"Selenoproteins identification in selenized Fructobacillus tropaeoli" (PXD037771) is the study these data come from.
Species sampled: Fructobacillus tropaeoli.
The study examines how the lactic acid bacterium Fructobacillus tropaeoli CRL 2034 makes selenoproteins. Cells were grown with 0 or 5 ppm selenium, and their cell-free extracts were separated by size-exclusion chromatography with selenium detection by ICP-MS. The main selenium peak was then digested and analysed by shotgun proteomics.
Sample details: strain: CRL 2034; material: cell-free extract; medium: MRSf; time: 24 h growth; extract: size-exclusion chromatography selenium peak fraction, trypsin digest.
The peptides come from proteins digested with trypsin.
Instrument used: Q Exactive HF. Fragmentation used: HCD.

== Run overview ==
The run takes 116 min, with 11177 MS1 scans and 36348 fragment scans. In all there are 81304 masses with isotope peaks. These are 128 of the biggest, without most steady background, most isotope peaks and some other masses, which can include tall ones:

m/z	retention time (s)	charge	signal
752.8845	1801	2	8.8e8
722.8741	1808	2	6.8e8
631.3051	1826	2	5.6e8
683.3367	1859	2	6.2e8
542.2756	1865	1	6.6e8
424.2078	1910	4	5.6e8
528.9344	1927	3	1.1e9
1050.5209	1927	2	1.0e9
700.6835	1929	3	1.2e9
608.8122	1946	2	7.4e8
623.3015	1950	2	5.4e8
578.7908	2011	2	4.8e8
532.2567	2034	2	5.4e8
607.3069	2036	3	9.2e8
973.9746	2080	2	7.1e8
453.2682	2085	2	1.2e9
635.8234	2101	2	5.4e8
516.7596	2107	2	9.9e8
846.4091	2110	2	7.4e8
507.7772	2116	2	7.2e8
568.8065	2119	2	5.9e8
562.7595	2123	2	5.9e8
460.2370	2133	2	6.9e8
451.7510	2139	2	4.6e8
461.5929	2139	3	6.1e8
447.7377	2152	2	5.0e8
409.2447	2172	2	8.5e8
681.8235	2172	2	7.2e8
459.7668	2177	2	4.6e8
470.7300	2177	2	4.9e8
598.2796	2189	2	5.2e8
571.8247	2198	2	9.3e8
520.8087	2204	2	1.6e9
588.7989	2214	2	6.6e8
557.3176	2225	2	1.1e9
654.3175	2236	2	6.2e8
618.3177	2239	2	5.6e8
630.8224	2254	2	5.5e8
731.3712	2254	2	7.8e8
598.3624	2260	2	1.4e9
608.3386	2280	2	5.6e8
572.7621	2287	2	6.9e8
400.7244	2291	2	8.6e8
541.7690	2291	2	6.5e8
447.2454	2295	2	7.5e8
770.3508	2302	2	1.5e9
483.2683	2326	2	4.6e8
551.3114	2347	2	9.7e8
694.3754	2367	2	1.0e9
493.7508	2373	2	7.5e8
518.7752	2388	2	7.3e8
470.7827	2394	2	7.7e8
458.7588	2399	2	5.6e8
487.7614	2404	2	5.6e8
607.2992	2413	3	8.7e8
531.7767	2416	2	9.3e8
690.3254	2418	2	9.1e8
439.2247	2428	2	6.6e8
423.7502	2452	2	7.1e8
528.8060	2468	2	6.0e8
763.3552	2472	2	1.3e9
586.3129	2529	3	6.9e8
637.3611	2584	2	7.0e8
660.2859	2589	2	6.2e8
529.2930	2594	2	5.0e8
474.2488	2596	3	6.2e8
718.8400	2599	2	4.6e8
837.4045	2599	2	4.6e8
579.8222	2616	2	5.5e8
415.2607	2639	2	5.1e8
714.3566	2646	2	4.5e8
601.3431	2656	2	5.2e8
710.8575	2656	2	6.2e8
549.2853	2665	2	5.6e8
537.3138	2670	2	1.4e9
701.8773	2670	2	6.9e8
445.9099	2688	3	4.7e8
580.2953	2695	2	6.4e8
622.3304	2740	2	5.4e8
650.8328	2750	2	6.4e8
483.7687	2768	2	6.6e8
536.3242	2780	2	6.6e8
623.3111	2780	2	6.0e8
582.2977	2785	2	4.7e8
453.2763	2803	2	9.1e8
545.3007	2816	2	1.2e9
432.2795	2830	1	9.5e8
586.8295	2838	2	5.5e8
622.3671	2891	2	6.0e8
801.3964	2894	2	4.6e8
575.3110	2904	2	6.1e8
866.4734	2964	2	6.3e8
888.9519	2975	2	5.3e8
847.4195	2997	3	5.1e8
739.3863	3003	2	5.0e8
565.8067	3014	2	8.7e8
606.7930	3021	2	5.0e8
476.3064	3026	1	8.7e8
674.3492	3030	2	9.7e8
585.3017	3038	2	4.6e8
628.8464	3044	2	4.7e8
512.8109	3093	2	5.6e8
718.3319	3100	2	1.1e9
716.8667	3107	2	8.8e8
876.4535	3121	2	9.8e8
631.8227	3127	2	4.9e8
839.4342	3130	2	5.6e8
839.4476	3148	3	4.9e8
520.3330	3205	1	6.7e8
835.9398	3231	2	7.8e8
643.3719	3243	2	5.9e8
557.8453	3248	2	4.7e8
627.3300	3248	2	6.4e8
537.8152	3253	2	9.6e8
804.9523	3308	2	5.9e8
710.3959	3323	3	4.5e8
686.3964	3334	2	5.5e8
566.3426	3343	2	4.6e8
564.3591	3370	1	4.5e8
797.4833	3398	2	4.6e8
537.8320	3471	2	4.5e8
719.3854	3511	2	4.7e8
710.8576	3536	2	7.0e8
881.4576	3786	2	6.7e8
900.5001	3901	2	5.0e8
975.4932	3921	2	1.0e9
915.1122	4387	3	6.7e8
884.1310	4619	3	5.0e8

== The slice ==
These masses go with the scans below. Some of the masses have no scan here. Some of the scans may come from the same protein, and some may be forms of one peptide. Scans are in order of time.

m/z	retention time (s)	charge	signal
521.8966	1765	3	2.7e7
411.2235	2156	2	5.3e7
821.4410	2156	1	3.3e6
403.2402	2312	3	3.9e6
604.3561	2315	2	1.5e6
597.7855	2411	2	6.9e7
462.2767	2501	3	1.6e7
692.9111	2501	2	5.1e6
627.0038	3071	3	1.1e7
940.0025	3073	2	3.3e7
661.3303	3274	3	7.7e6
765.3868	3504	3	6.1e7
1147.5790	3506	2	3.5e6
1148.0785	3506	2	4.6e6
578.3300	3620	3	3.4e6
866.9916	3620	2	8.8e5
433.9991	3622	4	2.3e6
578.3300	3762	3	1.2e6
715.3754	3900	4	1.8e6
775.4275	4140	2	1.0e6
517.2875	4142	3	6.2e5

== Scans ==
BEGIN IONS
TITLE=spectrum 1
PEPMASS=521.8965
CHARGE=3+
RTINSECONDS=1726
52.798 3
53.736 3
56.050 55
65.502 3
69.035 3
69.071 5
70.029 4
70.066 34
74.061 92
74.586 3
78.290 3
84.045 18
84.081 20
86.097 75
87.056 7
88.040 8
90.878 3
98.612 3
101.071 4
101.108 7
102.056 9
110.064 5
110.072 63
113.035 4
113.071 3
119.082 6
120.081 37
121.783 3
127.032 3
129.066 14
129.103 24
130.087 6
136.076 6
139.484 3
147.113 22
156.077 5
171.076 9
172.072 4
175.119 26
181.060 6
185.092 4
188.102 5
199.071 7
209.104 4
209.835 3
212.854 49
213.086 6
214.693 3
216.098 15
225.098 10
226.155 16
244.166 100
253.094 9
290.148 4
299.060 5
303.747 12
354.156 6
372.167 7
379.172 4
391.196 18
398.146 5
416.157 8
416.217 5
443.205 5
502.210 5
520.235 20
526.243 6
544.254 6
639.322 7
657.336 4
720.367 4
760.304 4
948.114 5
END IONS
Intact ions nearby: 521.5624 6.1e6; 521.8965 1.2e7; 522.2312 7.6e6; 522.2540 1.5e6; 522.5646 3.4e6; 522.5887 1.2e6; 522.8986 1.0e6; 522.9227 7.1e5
Marked peaks:
  175.119 y1
  290.148 y2
  391.196 y3
  520.235 y4
  216.098 b2
  526.243 y9-H2O++
  199.071 b2-NH3
  74.061 a1
  188.102 a2
  416.157 int YDH
  70.066 imm. P
  84.045 imm. E-H2O
  86.097 imm. L/I
  87.056 imm. N
  88.040 imm. D
  102.056 imm. E
  110.072 imm. H
  136.076 imm. Y
Leading candidate: TNYDHPDSIETDR at M+1
Match probability: 0.55
Protein: Uridine kinase (udk, A0ABM9MZ21), if the peptide is right

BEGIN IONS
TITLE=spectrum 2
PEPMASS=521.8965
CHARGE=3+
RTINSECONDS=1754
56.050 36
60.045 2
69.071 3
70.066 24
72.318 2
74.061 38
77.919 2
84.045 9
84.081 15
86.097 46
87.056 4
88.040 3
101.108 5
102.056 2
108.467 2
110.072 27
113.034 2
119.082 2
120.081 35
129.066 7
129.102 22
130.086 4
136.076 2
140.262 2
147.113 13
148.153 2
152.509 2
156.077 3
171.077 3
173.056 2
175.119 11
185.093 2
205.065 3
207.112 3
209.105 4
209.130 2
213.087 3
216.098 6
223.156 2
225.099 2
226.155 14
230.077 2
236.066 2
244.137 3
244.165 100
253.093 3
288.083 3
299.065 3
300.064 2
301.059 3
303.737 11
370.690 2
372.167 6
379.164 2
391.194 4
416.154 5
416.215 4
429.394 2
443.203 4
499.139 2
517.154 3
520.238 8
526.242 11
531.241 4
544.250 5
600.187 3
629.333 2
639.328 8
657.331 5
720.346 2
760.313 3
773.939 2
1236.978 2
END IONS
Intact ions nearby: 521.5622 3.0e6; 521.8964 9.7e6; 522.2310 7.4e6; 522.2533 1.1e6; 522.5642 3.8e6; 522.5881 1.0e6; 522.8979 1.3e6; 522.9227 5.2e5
Marked peaks:
  175.119 y1
  391.194 y3
  520.238 y4
  720.346 y6
  216.098 b2
  379.164 b3
  526.242 y9-H2O++
  74.061 a1
  416.154 int YDH
  60.045 imm. S
  70.066 imm. P
  84.045 imm. E-H2O
  86.097 imm. L/I
  87.056 imm. N
  88.040 imm. D
  102.056 imm. E
  110.072 imm. H
  136.076 imm. Y
Leading candidate: TNYDHPDSIETDR at M+1
Match probability: 0.45
Protein: Uridine kinase (udk, A0ABM9MZ21), if the peptide is right

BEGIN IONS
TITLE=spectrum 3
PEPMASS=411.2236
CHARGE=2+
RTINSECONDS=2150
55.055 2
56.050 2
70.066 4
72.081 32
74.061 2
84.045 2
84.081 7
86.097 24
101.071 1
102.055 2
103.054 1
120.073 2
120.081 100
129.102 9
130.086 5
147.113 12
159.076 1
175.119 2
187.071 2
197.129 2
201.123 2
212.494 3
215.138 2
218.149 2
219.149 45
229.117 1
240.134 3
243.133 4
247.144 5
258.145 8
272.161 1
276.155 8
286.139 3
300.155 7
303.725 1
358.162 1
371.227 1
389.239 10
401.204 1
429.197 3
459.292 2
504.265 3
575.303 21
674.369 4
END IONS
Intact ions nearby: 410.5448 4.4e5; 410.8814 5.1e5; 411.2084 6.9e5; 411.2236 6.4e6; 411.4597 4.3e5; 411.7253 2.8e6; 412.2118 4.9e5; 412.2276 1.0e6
Marked peaks:
  147.113 y1
  276.155 y2
  389.239 y3
  504.265 y4
  575.303 y5
  674.369 y6
  247.144 b2
  129.102 y1-H2O
  130.086 y1-NH3
  258.145 y2-H2O
  371.227 y3-H2O
  219.149 a2
  159.076 int AD-CO
  187.071 int AD
  201.123 int DL-CO
  215.138 int LE-CO
  229.117 int DL
  243.133 int LE
  286.139 int VAD
  300.155 int ADL
  358.162 int DLE
  429.197 int ADLE
  72.081 imm. V
  84.045 imm. E-H2O
  84.081 imm. K-NH3
  86.097 imm. L/I
  102.055 imm. E
  120.081 imm. F
Leading candidate: FVADLEK
Match probability: 0.99
Protein: Uridine kinase (udk, A0ABM9MZ21)

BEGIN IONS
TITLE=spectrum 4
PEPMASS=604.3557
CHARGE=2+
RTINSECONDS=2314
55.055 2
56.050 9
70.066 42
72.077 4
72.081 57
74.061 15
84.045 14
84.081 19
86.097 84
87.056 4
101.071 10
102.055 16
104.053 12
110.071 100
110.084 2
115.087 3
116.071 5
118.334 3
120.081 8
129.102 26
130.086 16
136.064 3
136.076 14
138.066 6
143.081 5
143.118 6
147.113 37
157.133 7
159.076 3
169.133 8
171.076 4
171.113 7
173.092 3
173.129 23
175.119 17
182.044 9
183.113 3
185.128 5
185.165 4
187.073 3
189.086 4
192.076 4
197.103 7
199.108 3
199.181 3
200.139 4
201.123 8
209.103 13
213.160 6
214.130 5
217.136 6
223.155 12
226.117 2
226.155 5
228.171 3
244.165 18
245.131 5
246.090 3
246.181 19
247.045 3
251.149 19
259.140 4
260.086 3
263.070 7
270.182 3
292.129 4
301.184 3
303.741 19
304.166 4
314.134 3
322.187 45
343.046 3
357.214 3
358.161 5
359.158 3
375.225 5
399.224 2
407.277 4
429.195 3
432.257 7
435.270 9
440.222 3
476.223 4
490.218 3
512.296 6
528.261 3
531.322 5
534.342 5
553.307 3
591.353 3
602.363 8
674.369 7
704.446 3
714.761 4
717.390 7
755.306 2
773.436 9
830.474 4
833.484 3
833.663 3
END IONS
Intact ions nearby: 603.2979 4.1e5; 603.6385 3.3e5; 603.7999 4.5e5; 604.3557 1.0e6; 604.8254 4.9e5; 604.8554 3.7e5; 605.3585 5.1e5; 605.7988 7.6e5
Marked peaks:
  147.113 y1
  246.181 y2
  375.225 y3
  674.369 y6
  773.436 y7
  512.296 y9++
  185.128 b2
  322.187 b3
  435.270 b4
  534.342 b5
  704.446 b7
  833.484 b8
  129.102 y1-H2O
  130.086 y1-NH3
  228.171 y2-H2O
  357.214 y3-H2O
  157.133 a2
  407.277 a4
  143.118 int VA-CO
  171.113 int VA
  185.165 int LV-CO
  209.103 int AH
  213.160 int LV
  223.155 int HL-CO
  251.149 int HL
  270.182 int VAV
  358.161 int VEE
  399.224 int VAVE
  429.195 int AVEE
  72.081 imm. V
  84.045 imm. E-H2O
  84.081 imm. K-NH3
  86.097 imm. L/I
  102.055 imm. E
  110.071 imm. H
Leading candidate: IAHLVAVEEVK
Match probability: 0.99
Protein: Large ribosomal subunit protein uL30 (rpmD, A0A3F3H087)

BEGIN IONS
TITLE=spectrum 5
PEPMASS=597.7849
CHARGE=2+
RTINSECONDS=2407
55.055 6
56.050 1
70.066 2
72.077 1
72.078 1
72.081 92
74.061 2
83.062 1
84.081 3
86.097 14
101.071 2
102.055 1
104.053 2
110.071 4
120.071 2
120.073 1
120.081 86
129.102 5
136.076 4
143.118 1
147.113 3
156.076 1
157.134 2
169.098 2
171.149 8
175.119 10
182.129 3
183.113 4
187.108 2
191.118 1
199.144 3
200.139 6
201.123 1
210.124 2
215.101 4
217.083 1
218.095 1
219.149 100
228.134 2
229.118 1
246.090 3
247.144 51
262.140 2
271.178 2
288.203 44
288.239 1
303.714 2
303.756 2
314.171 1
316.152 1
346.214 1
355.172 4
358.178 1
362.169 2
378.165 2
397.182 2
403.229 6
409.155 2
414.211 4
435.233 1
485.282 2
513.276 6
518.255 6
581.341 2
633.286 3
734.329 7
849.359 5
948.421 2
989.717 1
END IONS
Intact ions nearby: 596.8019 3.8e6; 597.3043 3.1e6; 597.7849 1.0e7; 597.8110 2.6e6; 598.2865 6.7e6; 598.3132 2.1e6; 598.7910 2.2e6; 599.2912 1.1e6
Marked peaks:
  175.119 y1
  288.203 y2
  403.229 y3
  518.255 y4
  633.286 y5
  734.329 y6
  849.359 y7
  948.421 y8
  247.144 b2
  346.214 b3
  271.178 y2-NH3
  219.149 a2
  187.108 int VD-CO
  201.123 int DI-CO
  215.101 int VD
  217.083 int DT
  229.118 int DI
  316.152 int VDT
  362.169 int FVD
  72.081 imm. V
  74.061 imm. T
  86.097 imm. L/I
  120.081 imm. F
Leading candidate: VFVDTDDDIR
Match probability: 0.99
Protein: Uridine kinase (udk, A0ABM9MZ21)

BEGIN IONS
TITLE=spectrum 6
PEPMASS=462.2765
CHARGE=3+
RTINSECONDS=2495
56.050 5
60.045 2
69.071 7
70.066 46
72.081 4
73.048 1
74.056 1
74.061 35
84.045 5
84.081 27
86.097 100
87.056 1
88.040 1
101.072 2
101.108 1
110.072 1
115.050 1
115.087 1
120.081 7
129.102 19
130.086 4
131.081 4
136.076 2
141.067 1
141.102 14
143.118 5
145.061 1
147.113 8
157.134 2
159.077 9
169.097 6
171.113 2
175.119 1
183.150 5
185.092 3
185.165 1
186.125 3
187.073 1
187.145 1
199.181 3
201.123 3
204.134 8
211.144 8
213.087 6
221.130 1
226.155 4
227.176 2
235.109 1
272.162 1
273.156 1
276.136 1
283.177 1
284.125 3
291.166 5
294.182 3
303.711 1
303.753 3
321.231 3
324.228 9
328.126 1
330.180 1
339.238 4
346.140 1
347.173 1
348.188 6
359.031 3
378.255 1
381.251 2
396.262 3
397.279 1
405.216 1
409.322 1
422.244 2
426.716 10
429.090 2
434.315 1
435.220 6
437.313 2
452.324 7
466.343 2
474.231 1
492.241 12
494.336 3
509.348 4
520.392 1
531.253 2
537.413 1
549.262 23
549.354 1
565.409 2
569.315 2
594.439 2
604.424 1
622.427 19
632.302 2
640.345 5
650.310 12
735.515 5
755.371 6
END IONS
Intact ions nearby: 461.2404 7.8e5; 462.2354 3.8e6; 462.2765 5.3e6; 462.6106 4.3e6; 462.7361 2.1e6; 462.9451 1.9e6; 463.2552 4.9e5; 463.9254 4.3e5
Marked peaks:
  147.113 y1
  74.061 y1++
  204.134 y2
  291.166 y3
  348.188 y4
  435.220 y5
  492.241 y6
  549.262 y7
  650.310 y8
  226.155 b2
  339.238 b3
  452.324 b4
  565.409 b5
  622.427 b6
  735.515 b7
  129.102 y1-H2O
  130.086 y1-NH3
  186.125 y2-H2O
  273.156 y3-H2O
  330.180 y4-H2O
  474.231 y6-H2O
  531.253 y7-H2O
  632.302 y8-H2O
  321.231 b3-H2O
  434.315 b4-H2O
  604.424 b6-H2O
  101.108 a1
  537.413 a5
  87.056 int GG-CO
  115.050 int GG
  131.081 int TG-CO
  141.067 int TG-H2O
  143.118 int IG-CO
  145.061 int GS
  159.077 int TG
  171.113 int IG
  183.150 int PL-CO
  199.181 int LL-CO
  211.144 int PL
  227.176 int LL
  272.162 int GIT
  324.228 int PLL
  397.279 int LLIG
  437.313 int PLLI
  494.336 int PLLIG
  60.045 imm. S
  70.066 imm. P
  84.081 imm. K-NH3
  86.097 imm. L/I
Leading candidate: KPLLIGITGGSGSGK
Match probability: 0.99
Protein: Uridine kinase (udk, A0ABM9MZ21)

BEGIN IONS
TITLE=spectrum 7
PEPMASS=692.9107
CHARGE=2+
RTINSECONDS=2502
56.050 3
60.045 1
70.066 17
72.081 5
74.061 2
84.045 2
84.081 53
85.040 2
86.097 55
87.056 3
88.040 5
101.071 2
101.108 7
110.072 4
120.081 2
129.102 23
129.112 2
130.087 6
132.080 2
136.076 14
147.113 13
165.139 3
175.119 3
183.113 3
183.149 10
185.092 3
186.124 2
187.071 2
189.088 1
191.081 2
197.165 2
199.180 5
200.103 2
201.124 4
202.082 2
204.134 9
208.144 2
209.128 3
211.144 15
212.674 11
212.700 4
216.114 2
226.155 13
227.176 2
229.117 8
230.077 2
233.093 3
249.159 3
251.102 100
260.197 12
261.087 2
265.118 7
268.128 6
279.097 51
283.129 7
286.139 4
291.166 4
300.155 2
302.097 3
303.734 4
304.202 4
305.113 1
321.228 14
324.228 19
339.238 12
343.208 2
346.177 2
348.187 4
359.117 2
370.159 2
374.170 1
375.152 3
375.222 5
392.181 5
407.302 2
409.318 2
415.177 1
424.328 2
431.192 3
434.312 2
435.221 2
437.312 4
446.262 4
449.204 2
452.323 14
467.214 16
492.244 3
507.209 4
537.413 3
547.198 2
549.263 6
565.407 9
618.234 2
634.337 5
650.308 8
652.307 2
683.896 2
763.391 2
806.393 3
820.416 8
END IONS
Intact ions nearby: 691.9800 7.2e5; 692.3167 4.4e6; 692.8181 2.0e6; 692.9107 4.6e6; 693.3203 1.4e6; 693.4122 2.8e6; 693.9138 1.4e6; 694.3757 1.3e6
Same neutral mass as scan 6, at another charge and at about the same time. The peaks in common include that scan's y1, y2, y3, y4, y5, y6, y7 and y8.
Marked peaks:
  147.113 y1
  204.134 y2
  291.166 y3
  348.187 y4
  435.221 y5
  492.244 y6
  549.263 y7
  650.308 y8
  763.391 y9
  820.416 y10
  226.155 b2
  339.238 b3
  452.323 b4
  565.407 b5
  129.102 y1-H2O
  130.087 y1-NH3
  186.124 y2-H2O
  208.144 b2-H2O
  209.128 b2-NH3
  321.228 b3-H2O
  434.312 b4-H2O
  101.108 a1
  424.328 a4
  537.413 a5
  202.082 int GGS
  324.228 int PLL
  437.312 int PLLI
  60.045 imm. S
  70.066 imm. P
  74.061 imm. T
  84.081 imm. K-NH3
  86.097 imm. L/I
Leading candidate: KPLLIGITGGSGSGK
Match probability: 0.99
Protein: Uridine kinase (udk, A0ABM9MZ21)
Looks chimeric with: DYLDAGDSTADIK, charge 2, m/z 692.32; its peaks: y2 260.197, b2 279.097, y3 375.222, b3 392.181, y4 446.262, b4 507.209, y6 634.337, y8 806.393

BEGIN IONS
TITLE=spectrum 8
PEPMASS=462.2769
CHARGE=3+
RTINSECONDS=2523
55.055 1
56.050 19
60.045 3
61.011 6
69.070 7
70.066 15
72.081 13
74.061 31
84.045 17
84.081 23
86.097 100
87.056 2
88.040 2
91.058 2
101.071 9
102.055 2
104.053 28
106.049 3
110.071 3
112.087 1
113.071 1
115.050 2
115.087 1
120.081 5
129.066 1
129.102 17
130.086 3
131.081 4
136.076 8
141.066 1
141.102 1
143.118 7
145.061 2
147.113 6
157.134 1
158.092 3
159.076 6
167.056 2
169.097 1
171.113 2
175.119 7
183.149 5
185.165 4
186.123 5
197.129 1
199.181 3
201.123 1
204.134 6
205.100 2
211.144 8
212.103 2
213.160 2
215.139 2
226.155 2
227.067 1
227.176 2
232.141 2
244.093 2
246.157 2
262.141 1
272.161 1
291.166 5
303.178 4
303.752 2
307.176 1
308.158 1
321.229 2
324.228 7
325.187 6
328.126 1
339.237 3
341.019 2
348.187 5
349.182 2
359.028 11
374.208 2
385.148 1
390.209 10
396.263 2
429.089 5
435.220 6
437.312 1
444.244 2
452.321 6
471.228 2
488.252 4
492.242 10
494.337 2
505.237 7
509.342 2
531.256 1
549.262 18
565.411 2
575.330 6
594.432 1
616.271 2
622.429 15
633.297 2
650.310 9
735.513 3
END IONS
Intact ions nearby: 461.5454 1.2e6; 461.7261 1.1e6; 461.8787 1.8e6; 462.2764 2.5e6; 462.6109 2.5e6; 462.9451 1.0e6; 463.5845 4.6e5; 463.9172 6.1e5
Same precursor as scan 6 and at about the same time. Shared peaks include scan 6's y1++, y2, y3, y4, y5, y6, y7 and y8.
Marked peaks:
  147.113 y1
  74.061 y1++
  204.134 y2
  291.166 y3
  348.187 y4
  435.220 y5
  492.242 y6
  549.262 y7
  650.310 y8
  226.155 b2
  339.237 b3
  452.321 b4
  565.411 b5
  622.429 b6
  735.513 b7
  129.102 y1-H2O
  130.086 y1-NH3
  186.123 y2-H2O
  531.256 y7-H2O
  321.229 b3-H2O
  594.432 a6
  87.056 int GG-CO
  115.050 int GG
  131.081 int TG-CO
  141.066 int TG-H2O
  143.118 int IG-CO
  145.061 int GS
  159.076 int TG
  171.113 int IG
  183.149 int PL-CO
  197.129 int IT-H2O
  199.181 int LL-CO
  211.144 int PL
  215.139 int IT
  227.176 int LL
  272.161 int GIT
  324.228 int PLL
  437.312 int PLLI
  494.337 int PLLIG
  60.045 imm. S
  70.066 imm. P
  84.081 imm. K-NH3
  86.097 imm. L/I
Leading candidate: KPLLIGITGGSGSGK
Match probability: 0.99
Protein: Uridine kinase (udk, A0ABM9MZ21)
Looks chimeric with: NPIYMMQDSGAR, charge 3, m/z 461.55; its peaks: y1 175.119, b2 212.103, y2 246.157, y3 303.178, b3 325.187, y4 390.209, b4 488.252, y5 505.237, y6 633.297

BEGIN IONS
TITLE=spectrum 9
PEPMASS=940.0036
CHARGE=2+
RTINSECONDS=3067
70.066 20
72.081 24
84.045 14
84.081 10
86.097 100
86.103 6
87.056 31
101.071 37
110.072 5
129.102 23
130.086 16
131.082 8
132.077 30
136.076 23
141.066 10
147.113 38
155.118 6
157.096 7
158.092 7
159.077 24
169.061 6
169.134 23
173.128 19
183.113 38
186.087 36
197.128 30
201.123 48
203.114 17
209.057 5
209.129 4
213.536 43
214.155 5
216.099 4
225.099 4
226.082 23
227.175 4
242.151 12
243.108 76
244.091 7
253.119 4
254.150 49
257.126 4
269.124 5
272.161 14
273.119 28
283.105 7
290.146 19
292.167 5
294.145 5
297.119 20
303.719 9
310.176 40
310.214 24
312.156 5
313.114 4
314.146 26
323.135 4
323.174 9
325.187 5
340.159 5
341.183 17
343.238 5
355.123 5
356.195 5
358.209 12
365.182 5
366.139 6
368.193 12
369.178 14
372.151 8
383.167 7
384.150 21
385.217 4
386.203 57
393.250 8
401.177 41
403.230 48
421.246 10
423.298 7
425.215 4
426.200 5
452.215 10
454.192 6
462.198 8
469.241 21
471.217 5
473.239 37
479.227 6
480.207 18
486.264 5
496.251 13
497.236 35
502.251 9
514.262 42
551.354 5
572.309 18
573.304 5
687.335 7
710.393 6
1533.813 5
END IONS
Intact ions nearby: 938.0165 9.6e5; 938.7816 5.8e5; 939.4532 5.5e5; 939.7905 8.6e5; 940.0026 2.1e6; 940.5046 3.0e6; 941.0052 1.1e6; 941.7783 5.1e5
Marked peaks:
  147.113 y1
  310.176 y2
  473.239 y3
  572.309 y4
  687.335 y5
  201.123 b2
  272.161 b3
  386.203 b4
  514.262 b5
  129.102 y1-H2O
  130.086 y1-NH3
  292.167 y2-H2O
  183.113 b2-H2O
  254.150 b3-H2O
  368.193 b4-H2O
  369.178 b4-NH3
  496.251 b5-H2O
  497.236 b5-NH3
  173.128 a2
  358.209 a4
  486.264 a5
  273.119 int SAN
  310.214 int PVL
  314.146 int ANQ
  325.187 int QPV
  340.159 int NQP
  372.151 int QQD
  401.177 int SANQ
  423.298 int PVLL
  426.200 int VYY
  471.217 int QQDV
  551.354 int PVLLQ
  70.066 imm. P
  72.081 imm. V
  84.045 imm. Q-NH3
  84.081 imm. K-NH3
  86.097 imm. L/I
  87.056 imm. N
  101.071 imm. Q
  136.076 imm. Y
Leading candidate: LSANQPVLLQQDVYYK
Match probability: 0.99
Protein: Uridine kinase (udk, A0ABM9MZ21)

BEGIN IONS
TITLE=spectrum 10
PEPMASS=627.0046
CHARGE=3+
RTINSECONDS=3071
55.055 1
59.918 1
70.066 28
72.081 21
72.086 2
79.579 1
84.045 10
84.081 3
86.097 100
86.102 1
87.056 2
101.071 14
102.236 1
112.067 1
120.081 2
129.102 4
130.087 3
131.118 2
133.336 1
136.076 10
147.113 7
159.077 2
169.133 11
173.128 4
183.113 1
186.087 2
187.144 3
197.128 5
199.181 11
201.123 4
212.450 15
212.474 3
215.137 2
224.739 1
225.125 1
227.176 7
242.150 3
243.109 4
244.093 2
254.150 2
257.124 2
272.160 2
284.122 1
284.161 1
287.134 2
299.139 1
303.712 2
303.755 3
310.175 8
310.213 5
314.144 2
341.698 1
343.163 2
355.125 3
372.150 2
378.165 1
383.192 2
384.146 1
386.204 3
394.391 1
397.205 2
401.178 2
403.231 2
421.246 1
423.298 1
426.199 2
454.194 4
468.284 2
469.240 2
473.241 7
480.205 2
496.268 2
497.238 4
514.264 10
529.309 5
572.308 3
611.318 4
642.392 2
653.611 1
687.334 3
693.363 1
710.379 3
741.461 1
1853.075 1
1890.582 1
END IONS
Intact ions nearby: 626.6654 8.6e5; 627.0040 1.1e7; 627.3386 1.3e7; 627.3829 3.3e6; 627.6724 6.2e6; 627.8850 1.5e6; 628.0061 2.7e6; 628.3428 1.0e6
Same neutral mass as scan 9, at another charge and at about the same time. Shared peaks include that scan's b3, b4, b5, y1, y2, y3, y4 and y5.
Marked peaks:
  147.113 y1
  310.175 y2
  473.241 y3
  572.308 y4
  687.334 y5
  201.123 b2
  272.160 b3
  386.204 b4
  514.264 b5
  611.318 b6
  710.379 b7
  129.102 y1-H2O
  130.087 y1-NH3
  183.113 b2-H2O
  254.150 b3-H2O
  497.238 b5-NH3
  693.363 b7-NH3
  173.128 a2
  159.077 int SA
  169.133 int PV-CO
  186.087 int AN
  197.128 int PV
  199.181 int LL-CO
  227.176 int LL
  242.150 int LQ
  243.109 int NQ
  244.093 int QD
  257.124 int QQ
  310.213 int PVL
  314.144 int ANQ
  343.163 int QDV
  372.150 int QQD
  378.165 int DVY
  401.178 int SANQ
  423.298 int PVLL
  70.066 imm. P
  72.081 imm. V
  84.045 imm. Q-NH3
  84.081 imm. K-NH3
  86.097 imm. L/I
  87.056 imm. N
  101.071 imm. Q
  136.076 imm. Y
Leading candidate: LSANQPVLLQQDVYYK
Match probability: 0.99
Protein: Uridine kinase (udk, A0ABM9MZ21)

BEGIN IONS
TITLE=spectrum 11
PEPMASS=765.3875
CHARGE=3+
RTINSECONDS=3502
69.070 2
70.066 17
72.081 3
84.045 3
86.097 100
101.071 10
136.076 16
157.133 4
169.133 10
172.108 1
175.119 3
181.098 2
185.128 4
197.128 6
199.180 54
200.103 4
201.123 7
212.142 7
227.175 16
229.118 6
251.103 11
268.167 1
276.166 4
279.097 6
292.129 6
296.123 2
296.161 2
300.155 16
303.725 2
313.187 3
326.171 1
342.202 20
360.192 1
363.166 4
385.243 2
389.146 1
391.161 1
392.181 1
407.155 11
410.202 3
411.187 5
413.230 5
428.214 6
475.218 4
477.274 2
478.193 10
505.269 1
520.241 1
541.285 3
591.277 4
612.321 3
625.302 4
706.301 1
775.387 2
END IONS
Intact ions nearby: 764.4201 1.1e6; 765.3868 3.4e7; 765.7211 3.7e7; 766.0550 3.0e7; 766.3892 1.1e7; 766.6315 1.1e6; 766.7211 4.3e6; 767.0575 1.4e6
Marked peaks:
  175.119 y1
  276.166 y2
  413.230 y3
  541.285 y4
  612.321 y5
  775.387 y6
  625.302 y10++
  227.175 b2
  342.202 b3
  505.269 b4
  199.180 a2
  477.274 a4
  157.133 int AI-CO
  169.133 int PV-CO
  172.108 int QA-CO
  185.128 int AI
  197.128 int PV
  200.103 int QA
  201.123 int ID-CO
  229.118 int ID
  251.103 int DY-CO
  279.097 int DY
  292.129 int YQ
  300.155 int AID
  313.187 int QAI
  326.171 int DIP
  360.192 int PVY
  363.166 int YQA
  392.181 int IDY
  407.155 int DYQ
  428.214 int QAID
  475.218 int PVYD
  478.193 int DYQA
  520.241 int IDYQ
  70.066 imm. P
  72.081 imm. V
  84.045 imm. Q-NH3
  86.097 imm. L/I
  101.071 imm. Q
  136.076 imm. Y
Leading candidate: LIDYQAIDIPVYDYAQHTR
Match probability: 0.99
Protein: Uridine kinase (udk, A0ABM9MZ21)

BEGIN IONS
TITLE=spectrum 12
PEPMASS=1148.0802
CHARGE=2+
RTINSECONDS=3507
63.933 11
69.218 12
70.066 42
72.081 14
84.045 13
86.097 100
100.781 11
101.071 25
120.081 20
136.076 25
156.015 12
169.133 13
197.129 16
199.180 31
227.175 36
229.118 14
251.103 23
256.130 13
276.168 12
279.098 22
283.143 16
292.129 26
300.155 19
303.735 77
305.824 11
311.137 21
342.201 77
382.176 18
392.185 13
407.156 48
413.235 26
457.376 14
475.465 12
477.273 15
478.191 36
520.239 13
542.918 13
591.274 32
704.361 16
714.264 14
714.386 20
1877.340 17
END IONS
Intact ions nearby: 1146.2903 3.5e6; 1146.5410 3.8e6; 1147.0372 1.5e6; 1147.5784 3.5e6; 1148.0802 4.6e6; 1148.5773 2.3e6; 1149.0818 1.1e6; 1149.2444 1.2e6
Marked peaks: none
Leading candidate: not identified

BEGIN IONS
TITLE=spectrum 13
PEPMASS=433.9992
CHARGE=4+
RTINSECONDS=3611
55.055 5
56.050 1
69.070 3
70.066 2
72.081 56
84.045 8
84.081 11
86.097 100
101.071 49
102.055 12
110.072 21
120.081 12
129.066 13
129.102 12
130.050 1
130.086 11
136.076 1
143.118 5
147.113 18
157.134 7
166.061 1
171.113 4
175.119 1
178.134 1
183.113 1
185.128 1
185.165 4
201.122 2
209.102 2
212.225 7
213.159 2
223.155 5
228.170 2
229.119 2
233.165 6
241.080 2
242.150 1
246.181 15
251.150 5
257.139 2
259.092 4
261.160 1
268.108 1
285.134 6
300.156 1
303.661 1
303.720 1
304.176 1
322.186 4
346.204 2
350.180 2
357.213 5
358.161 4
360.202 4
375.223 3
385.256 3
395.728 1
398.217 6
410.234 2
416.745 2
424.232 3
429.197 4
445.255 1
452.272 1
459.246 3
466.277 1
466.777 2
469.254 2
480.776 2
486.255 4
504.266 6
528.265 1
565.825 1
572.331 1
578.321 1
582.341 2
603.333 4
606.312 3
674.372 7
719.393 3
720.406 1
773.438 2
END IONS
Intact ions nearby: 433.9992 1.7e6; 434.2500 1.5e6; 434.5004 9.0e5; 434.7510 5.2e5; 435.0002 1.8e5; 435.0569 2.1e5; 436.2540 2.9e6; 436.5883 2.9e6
Against scan 4, the neutral mass is about 525.27 Da heavier. Recurring here: scan 4's y1, y2, y3, y6 and y7.
Marked peaks:
  147.113 y1
  246.181 y2
  375.223 y3
  504.266 y4
  603.333 y5
  674.372 y6
  773.438 y7
  129.066 b2
  242.150 b3
  424.232 b8++
  480.776 b9++
  565.825 b11++
  129.102 y1-H2O
  130.086 y1-NH3
  228.170 y2-H2O
  357.213 y3-H2O
  486.255 y4-H2O
  101.071 a2
  143.118 int VA-CO
  157.134 int AI-CO
  171.113 int VA
  185.128 int AI
  185.165 int LV-CO
  201.122 int VE-CO
  209.102 int AH
  213.159 int LV
  223.155 int HI-CO
  229.119 int VE
  233.165 int IF-CO
  241.080 int EE-H2O
  251.150 int HI
  257.139 int FH-CO
  259.092 int EE
  261.160 int IF
  285.134 int FH
  300.156 int AVE
  322.186 int HIA
  358.161 int VEE
  398.217 int IFH
  429.197 int AVEE
  459.246 int HIAH
  469.254 int AIFH
  72.081 imm. V
  84.045 imm. E-H2O
  84.081 imm. K-NH3
  86.097 imm. L/I
  102.055 imm. E
  110.072 imm. H
  120.081 imm. F
Leading candidate: GAIFHIAHLVAVEEVK
Match probability: 0.99
Protein: Large ribosomal subunit protein uL30 (rpmD, A0A3F3H087)

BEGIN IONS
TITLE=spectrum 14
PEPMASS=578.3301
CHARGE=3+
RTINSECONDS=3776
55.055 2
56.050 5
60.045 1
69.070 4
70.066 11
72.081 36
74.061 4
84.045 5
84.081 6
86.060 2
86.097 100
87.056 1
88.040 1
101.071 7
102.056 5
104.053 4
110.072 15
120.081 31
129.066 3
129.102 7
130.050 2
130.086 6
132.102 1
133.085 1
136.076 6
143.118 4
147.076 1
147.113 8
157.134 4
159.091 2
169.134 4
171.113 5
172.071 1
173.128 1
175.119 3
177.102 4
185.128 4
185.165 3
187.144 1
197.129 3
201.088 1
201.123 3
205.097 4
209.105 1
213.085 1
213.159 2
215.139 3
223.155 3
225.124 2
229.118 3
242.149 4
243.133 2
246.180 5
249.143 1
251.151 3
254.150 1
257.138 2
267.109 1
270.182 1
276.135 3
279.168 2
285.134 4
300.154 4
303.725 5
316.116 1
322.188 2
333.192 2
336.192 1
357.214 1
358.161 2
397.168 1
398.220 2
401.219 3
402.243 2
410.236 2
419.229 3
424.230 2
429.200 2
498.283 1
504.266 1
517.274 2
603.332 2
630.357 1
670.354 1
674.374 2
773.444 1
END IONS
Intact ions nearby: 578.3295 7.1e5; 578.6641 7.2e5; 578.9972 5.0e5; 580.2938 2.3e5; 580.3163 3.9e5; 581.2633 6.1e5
Same neutral mass as scan 13, in a different charge state, but 3 min later. Shared peaks include scan 13's b3, b8++, y1, y2, y4, y5, y6 and y7.
Marked peaks:
  147.113 y1
  74.061 y1++
  246.180 y2
  504.266 y4
  603.332 y5
  674.374 y6
  773.444 y7
  129.066 b2
  242.149 b3
  424.230 b8++
  129.102 y1-H2O
  130.086 y1-NH3
  357.214 y3-H2O
  101.071 a2
  143.118 int VA-CO
  157.134 int AI-CO
  171.113 int VA
  185.128 int AI
  185.165 int LV-CO
  201.123 int VE-CO
  209.105 int AH
  213.159 int LV
  223.155 int HI-CO
  229.118 int VE
  251.151 int HI
  257.138 int FH-CO
  270.182 int VAV
  285.134 int FH
  300.154 int AVE
  322.188 int HIA
  358.161 int VEE
  398.220 int IFH
  429.200 int AVEE
  72.081 imm. V
  84.045 imm. E-H2O
  84.081 imm. K-NH3
  86.097 imm. L/I
  102.056 imm. E
  110.072 imm. H
  120.081 imm. F
Leading candidate: GAIFHIAHLVAVEEVK
Match probability: 0.99
Protein: Large ribosomal subunit protein uL30 (rpmD, A0A3F3H087)

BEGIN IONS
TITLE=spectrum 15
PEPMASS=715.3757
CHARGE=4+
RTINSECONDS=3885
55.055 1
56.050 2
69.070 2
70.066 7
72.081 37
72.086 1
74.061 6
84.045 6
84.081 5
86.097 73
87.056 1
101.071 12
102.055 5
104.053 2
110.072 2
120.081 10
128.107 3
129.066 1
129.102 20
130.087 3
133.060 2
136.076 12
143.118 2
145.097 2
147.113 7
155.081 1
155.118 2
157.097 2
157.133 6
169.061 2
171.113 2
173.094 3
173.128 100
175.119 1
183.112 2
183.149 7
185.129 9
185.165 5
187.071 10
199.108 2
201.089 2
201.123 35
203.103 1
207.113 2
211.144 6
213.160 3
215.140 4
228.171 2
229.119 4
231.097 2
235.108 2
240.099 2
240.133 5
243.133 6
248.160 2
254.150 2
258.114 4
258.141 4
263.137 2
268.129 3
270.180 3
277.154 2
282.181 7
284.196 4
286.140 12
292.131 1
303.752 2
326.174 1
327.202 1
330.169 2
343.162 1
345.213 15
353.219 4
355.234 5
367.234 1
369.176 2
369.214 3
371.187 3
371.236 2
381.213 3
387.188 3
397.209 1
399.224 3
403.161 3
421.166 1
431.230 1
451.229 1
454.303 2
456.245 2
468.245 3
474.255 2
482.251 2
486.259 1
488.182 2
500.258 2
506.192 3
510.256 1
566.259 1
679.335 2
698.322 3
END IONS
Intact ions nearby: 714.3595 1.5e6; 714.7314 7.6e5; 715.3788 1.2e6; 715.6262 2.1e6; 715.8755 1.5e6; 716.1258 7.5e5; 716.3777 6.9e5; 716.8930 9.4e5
Marked peaks:
  147.113 y1
  74.061 y1++
  248.160 y2
  345.213 y3
  474.255 y4
  201.123 b2
  330.169 b3
  387.188 b4
  486.259 b5
  129.102 y1-H2O
  130.087 y1-NH3
  327.202 y3-H2O
  456.245 y4-H2O
  229.119 y4-NH3++
  183.112 b2-H2O
  369.176 b4-H2O
  468.245 b5-H2O
  173.128 a2
  157.097 int GV
  157.133 int LA-CO
  169.061 int EG-H2O
  171.113 int PT-CO
  185.129 int LA
  185.165 int VI-CO
  187.071 int EG
  199.108 int PT
  213.160 int VI
  215.140 int IE-CO
  228.171 int VK
  243.133 int IE
  268.129 int VEG-H2O
  270.180 int GVI
  277.154 int YL
  286.140 int VEG
  292.131 int QY
  399.224 int EGVI
  70.066 imm. P
  72.081 imm. V
  84.045 imm. E-H2O
  84.081 imm. K-NH3
  86.097 imm. L/I
  87.056 imm. N
  101.071 imm. Q
  102.055 imm. E
  104.053 imm. M
  110.072 imm. H
  120.081 imm. F
  136.076 imm. Y
Leading candidate: TVEGVIEQYLATVKPMHNQFVEPTK
Match probability: 0.90
Protein: Uridine kinase (udk, A0ABM9MZ21)

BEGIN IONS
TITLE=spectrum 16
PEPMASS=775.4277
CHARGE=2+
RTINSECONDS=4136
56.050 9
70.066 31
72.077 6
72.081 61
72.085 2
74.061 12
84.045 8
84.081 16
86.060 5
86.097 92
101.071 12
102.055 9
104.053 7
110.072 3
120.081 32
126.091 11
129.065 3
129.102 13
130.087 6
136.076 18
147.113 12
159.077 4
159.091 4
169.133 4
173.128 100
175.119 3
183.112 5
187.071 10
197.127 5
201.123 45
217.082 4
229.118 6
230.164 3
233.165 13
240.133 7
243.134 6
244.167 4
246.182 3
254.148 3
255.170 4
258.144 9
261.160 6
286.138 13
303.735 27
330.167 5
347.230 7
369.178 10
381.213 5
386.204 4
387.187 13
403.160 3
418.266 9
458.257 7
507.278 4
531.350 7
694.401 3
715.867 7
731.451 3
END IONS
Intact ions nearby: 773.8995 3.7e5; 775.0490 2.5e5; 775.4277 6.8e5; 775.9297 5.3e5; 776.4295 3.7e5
Against scan 15, the neutral mass is about 1308.63 Da lighter. Recurring here: that scan's b2, b3, b4 and y1.
Marked peaks:
  147.113 y1
  246.182 y2
  347.230 y3
  418.266 y4
  531.350 y5
  201.123 b2
  330.167 b3
  387.187 b4
  129.102 y1-H2O
  130.087 y1-NH3
  183.112 b2-H2O
  369.178 b4-H2O
  74.061 a1
  173.128 a2
  159.077 int EG-CO
  187.071 int EG
  229.118 int VE
  243.134 int IE
  286.138 int VEG
  72.081 imm. V
  84.045 imm. E-H2O
  84.081 imm. K-NH3
  86.097 imm. L/I
  101.071 imm. Q
  102.055 imm. E
  136.076 imm. Y
Leading candidate: TVEGVIEQYLATVK
Match probability: 0.99
Protein: Uridine kinase (udk, A0ABM9MZ21)

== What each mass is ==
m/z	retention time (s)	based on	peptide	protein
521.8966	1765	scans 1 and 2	TNYDHPDSIETDR at M+1 (uncertain)	udk, if the peptide is right
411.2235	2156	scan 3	FVADLEK	udk
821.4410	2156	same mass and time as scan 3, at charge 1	FVADLEK	udk
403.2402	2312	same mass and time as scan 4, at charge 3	IAHLVAVEEVK	rpmD
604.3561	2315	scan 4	IAHLVAVEEVK	rpmD
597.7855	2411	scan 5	VFVDTDDDIR	udk
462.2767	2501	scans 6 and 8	KPLLIGITGGSGSGK	udk
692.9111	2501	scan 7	KPLLIGITGGSGSGK	udk
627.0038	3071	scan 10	LSANQPVLLQQDVYYK	udk
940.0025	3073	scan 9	LSANQPVLLQQDVYYK	udk
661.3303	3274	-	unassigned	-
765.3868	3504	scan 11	LIDYQAIDIPVYDYAQHTR	udk
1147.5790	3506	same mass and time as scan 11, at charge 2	LIDYQAIDIPVYDYAQHTR	udk
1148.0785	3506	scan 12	unassigned	-
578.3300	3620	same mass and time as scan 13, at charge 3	GAIFHIAHLVAVEEVK	rpmD
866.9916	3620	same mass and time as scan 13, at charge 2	GAIFHIAHLVAVEEVK	rpmD
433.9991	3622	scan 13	GAIFHIAHLVAVEEVK	rpmD
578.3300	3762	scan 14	GAIFHIAHLVAVEEVK	rpmD
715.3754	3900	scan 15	TVEGVIEQYLATVKPMHNQFVEPTK	udk
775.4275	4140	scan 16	TVEGVIEQYLATVK	udk
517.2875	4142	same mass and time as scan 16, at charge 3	TVEGVIEQYLATVK	udk

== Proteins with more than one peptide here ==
- Scans 3, 5, 6, 7, 8, 9, 10, 11, 15 and 16: 7 peptides of Uridine kinase (udk, A0ABM9MZ21). These scans cover residues 4-18, 29-44, 70-95, 129-138 and 153-177 of its 211 residues. Scans 1 and 2 may belong here too.
- Scans 4, 13 and 14: 2 peptides of Large ribosomal subunit protein uL30 (rpmD, A0A3F3H087). These scans cover residues 45-60 of its 60 residues.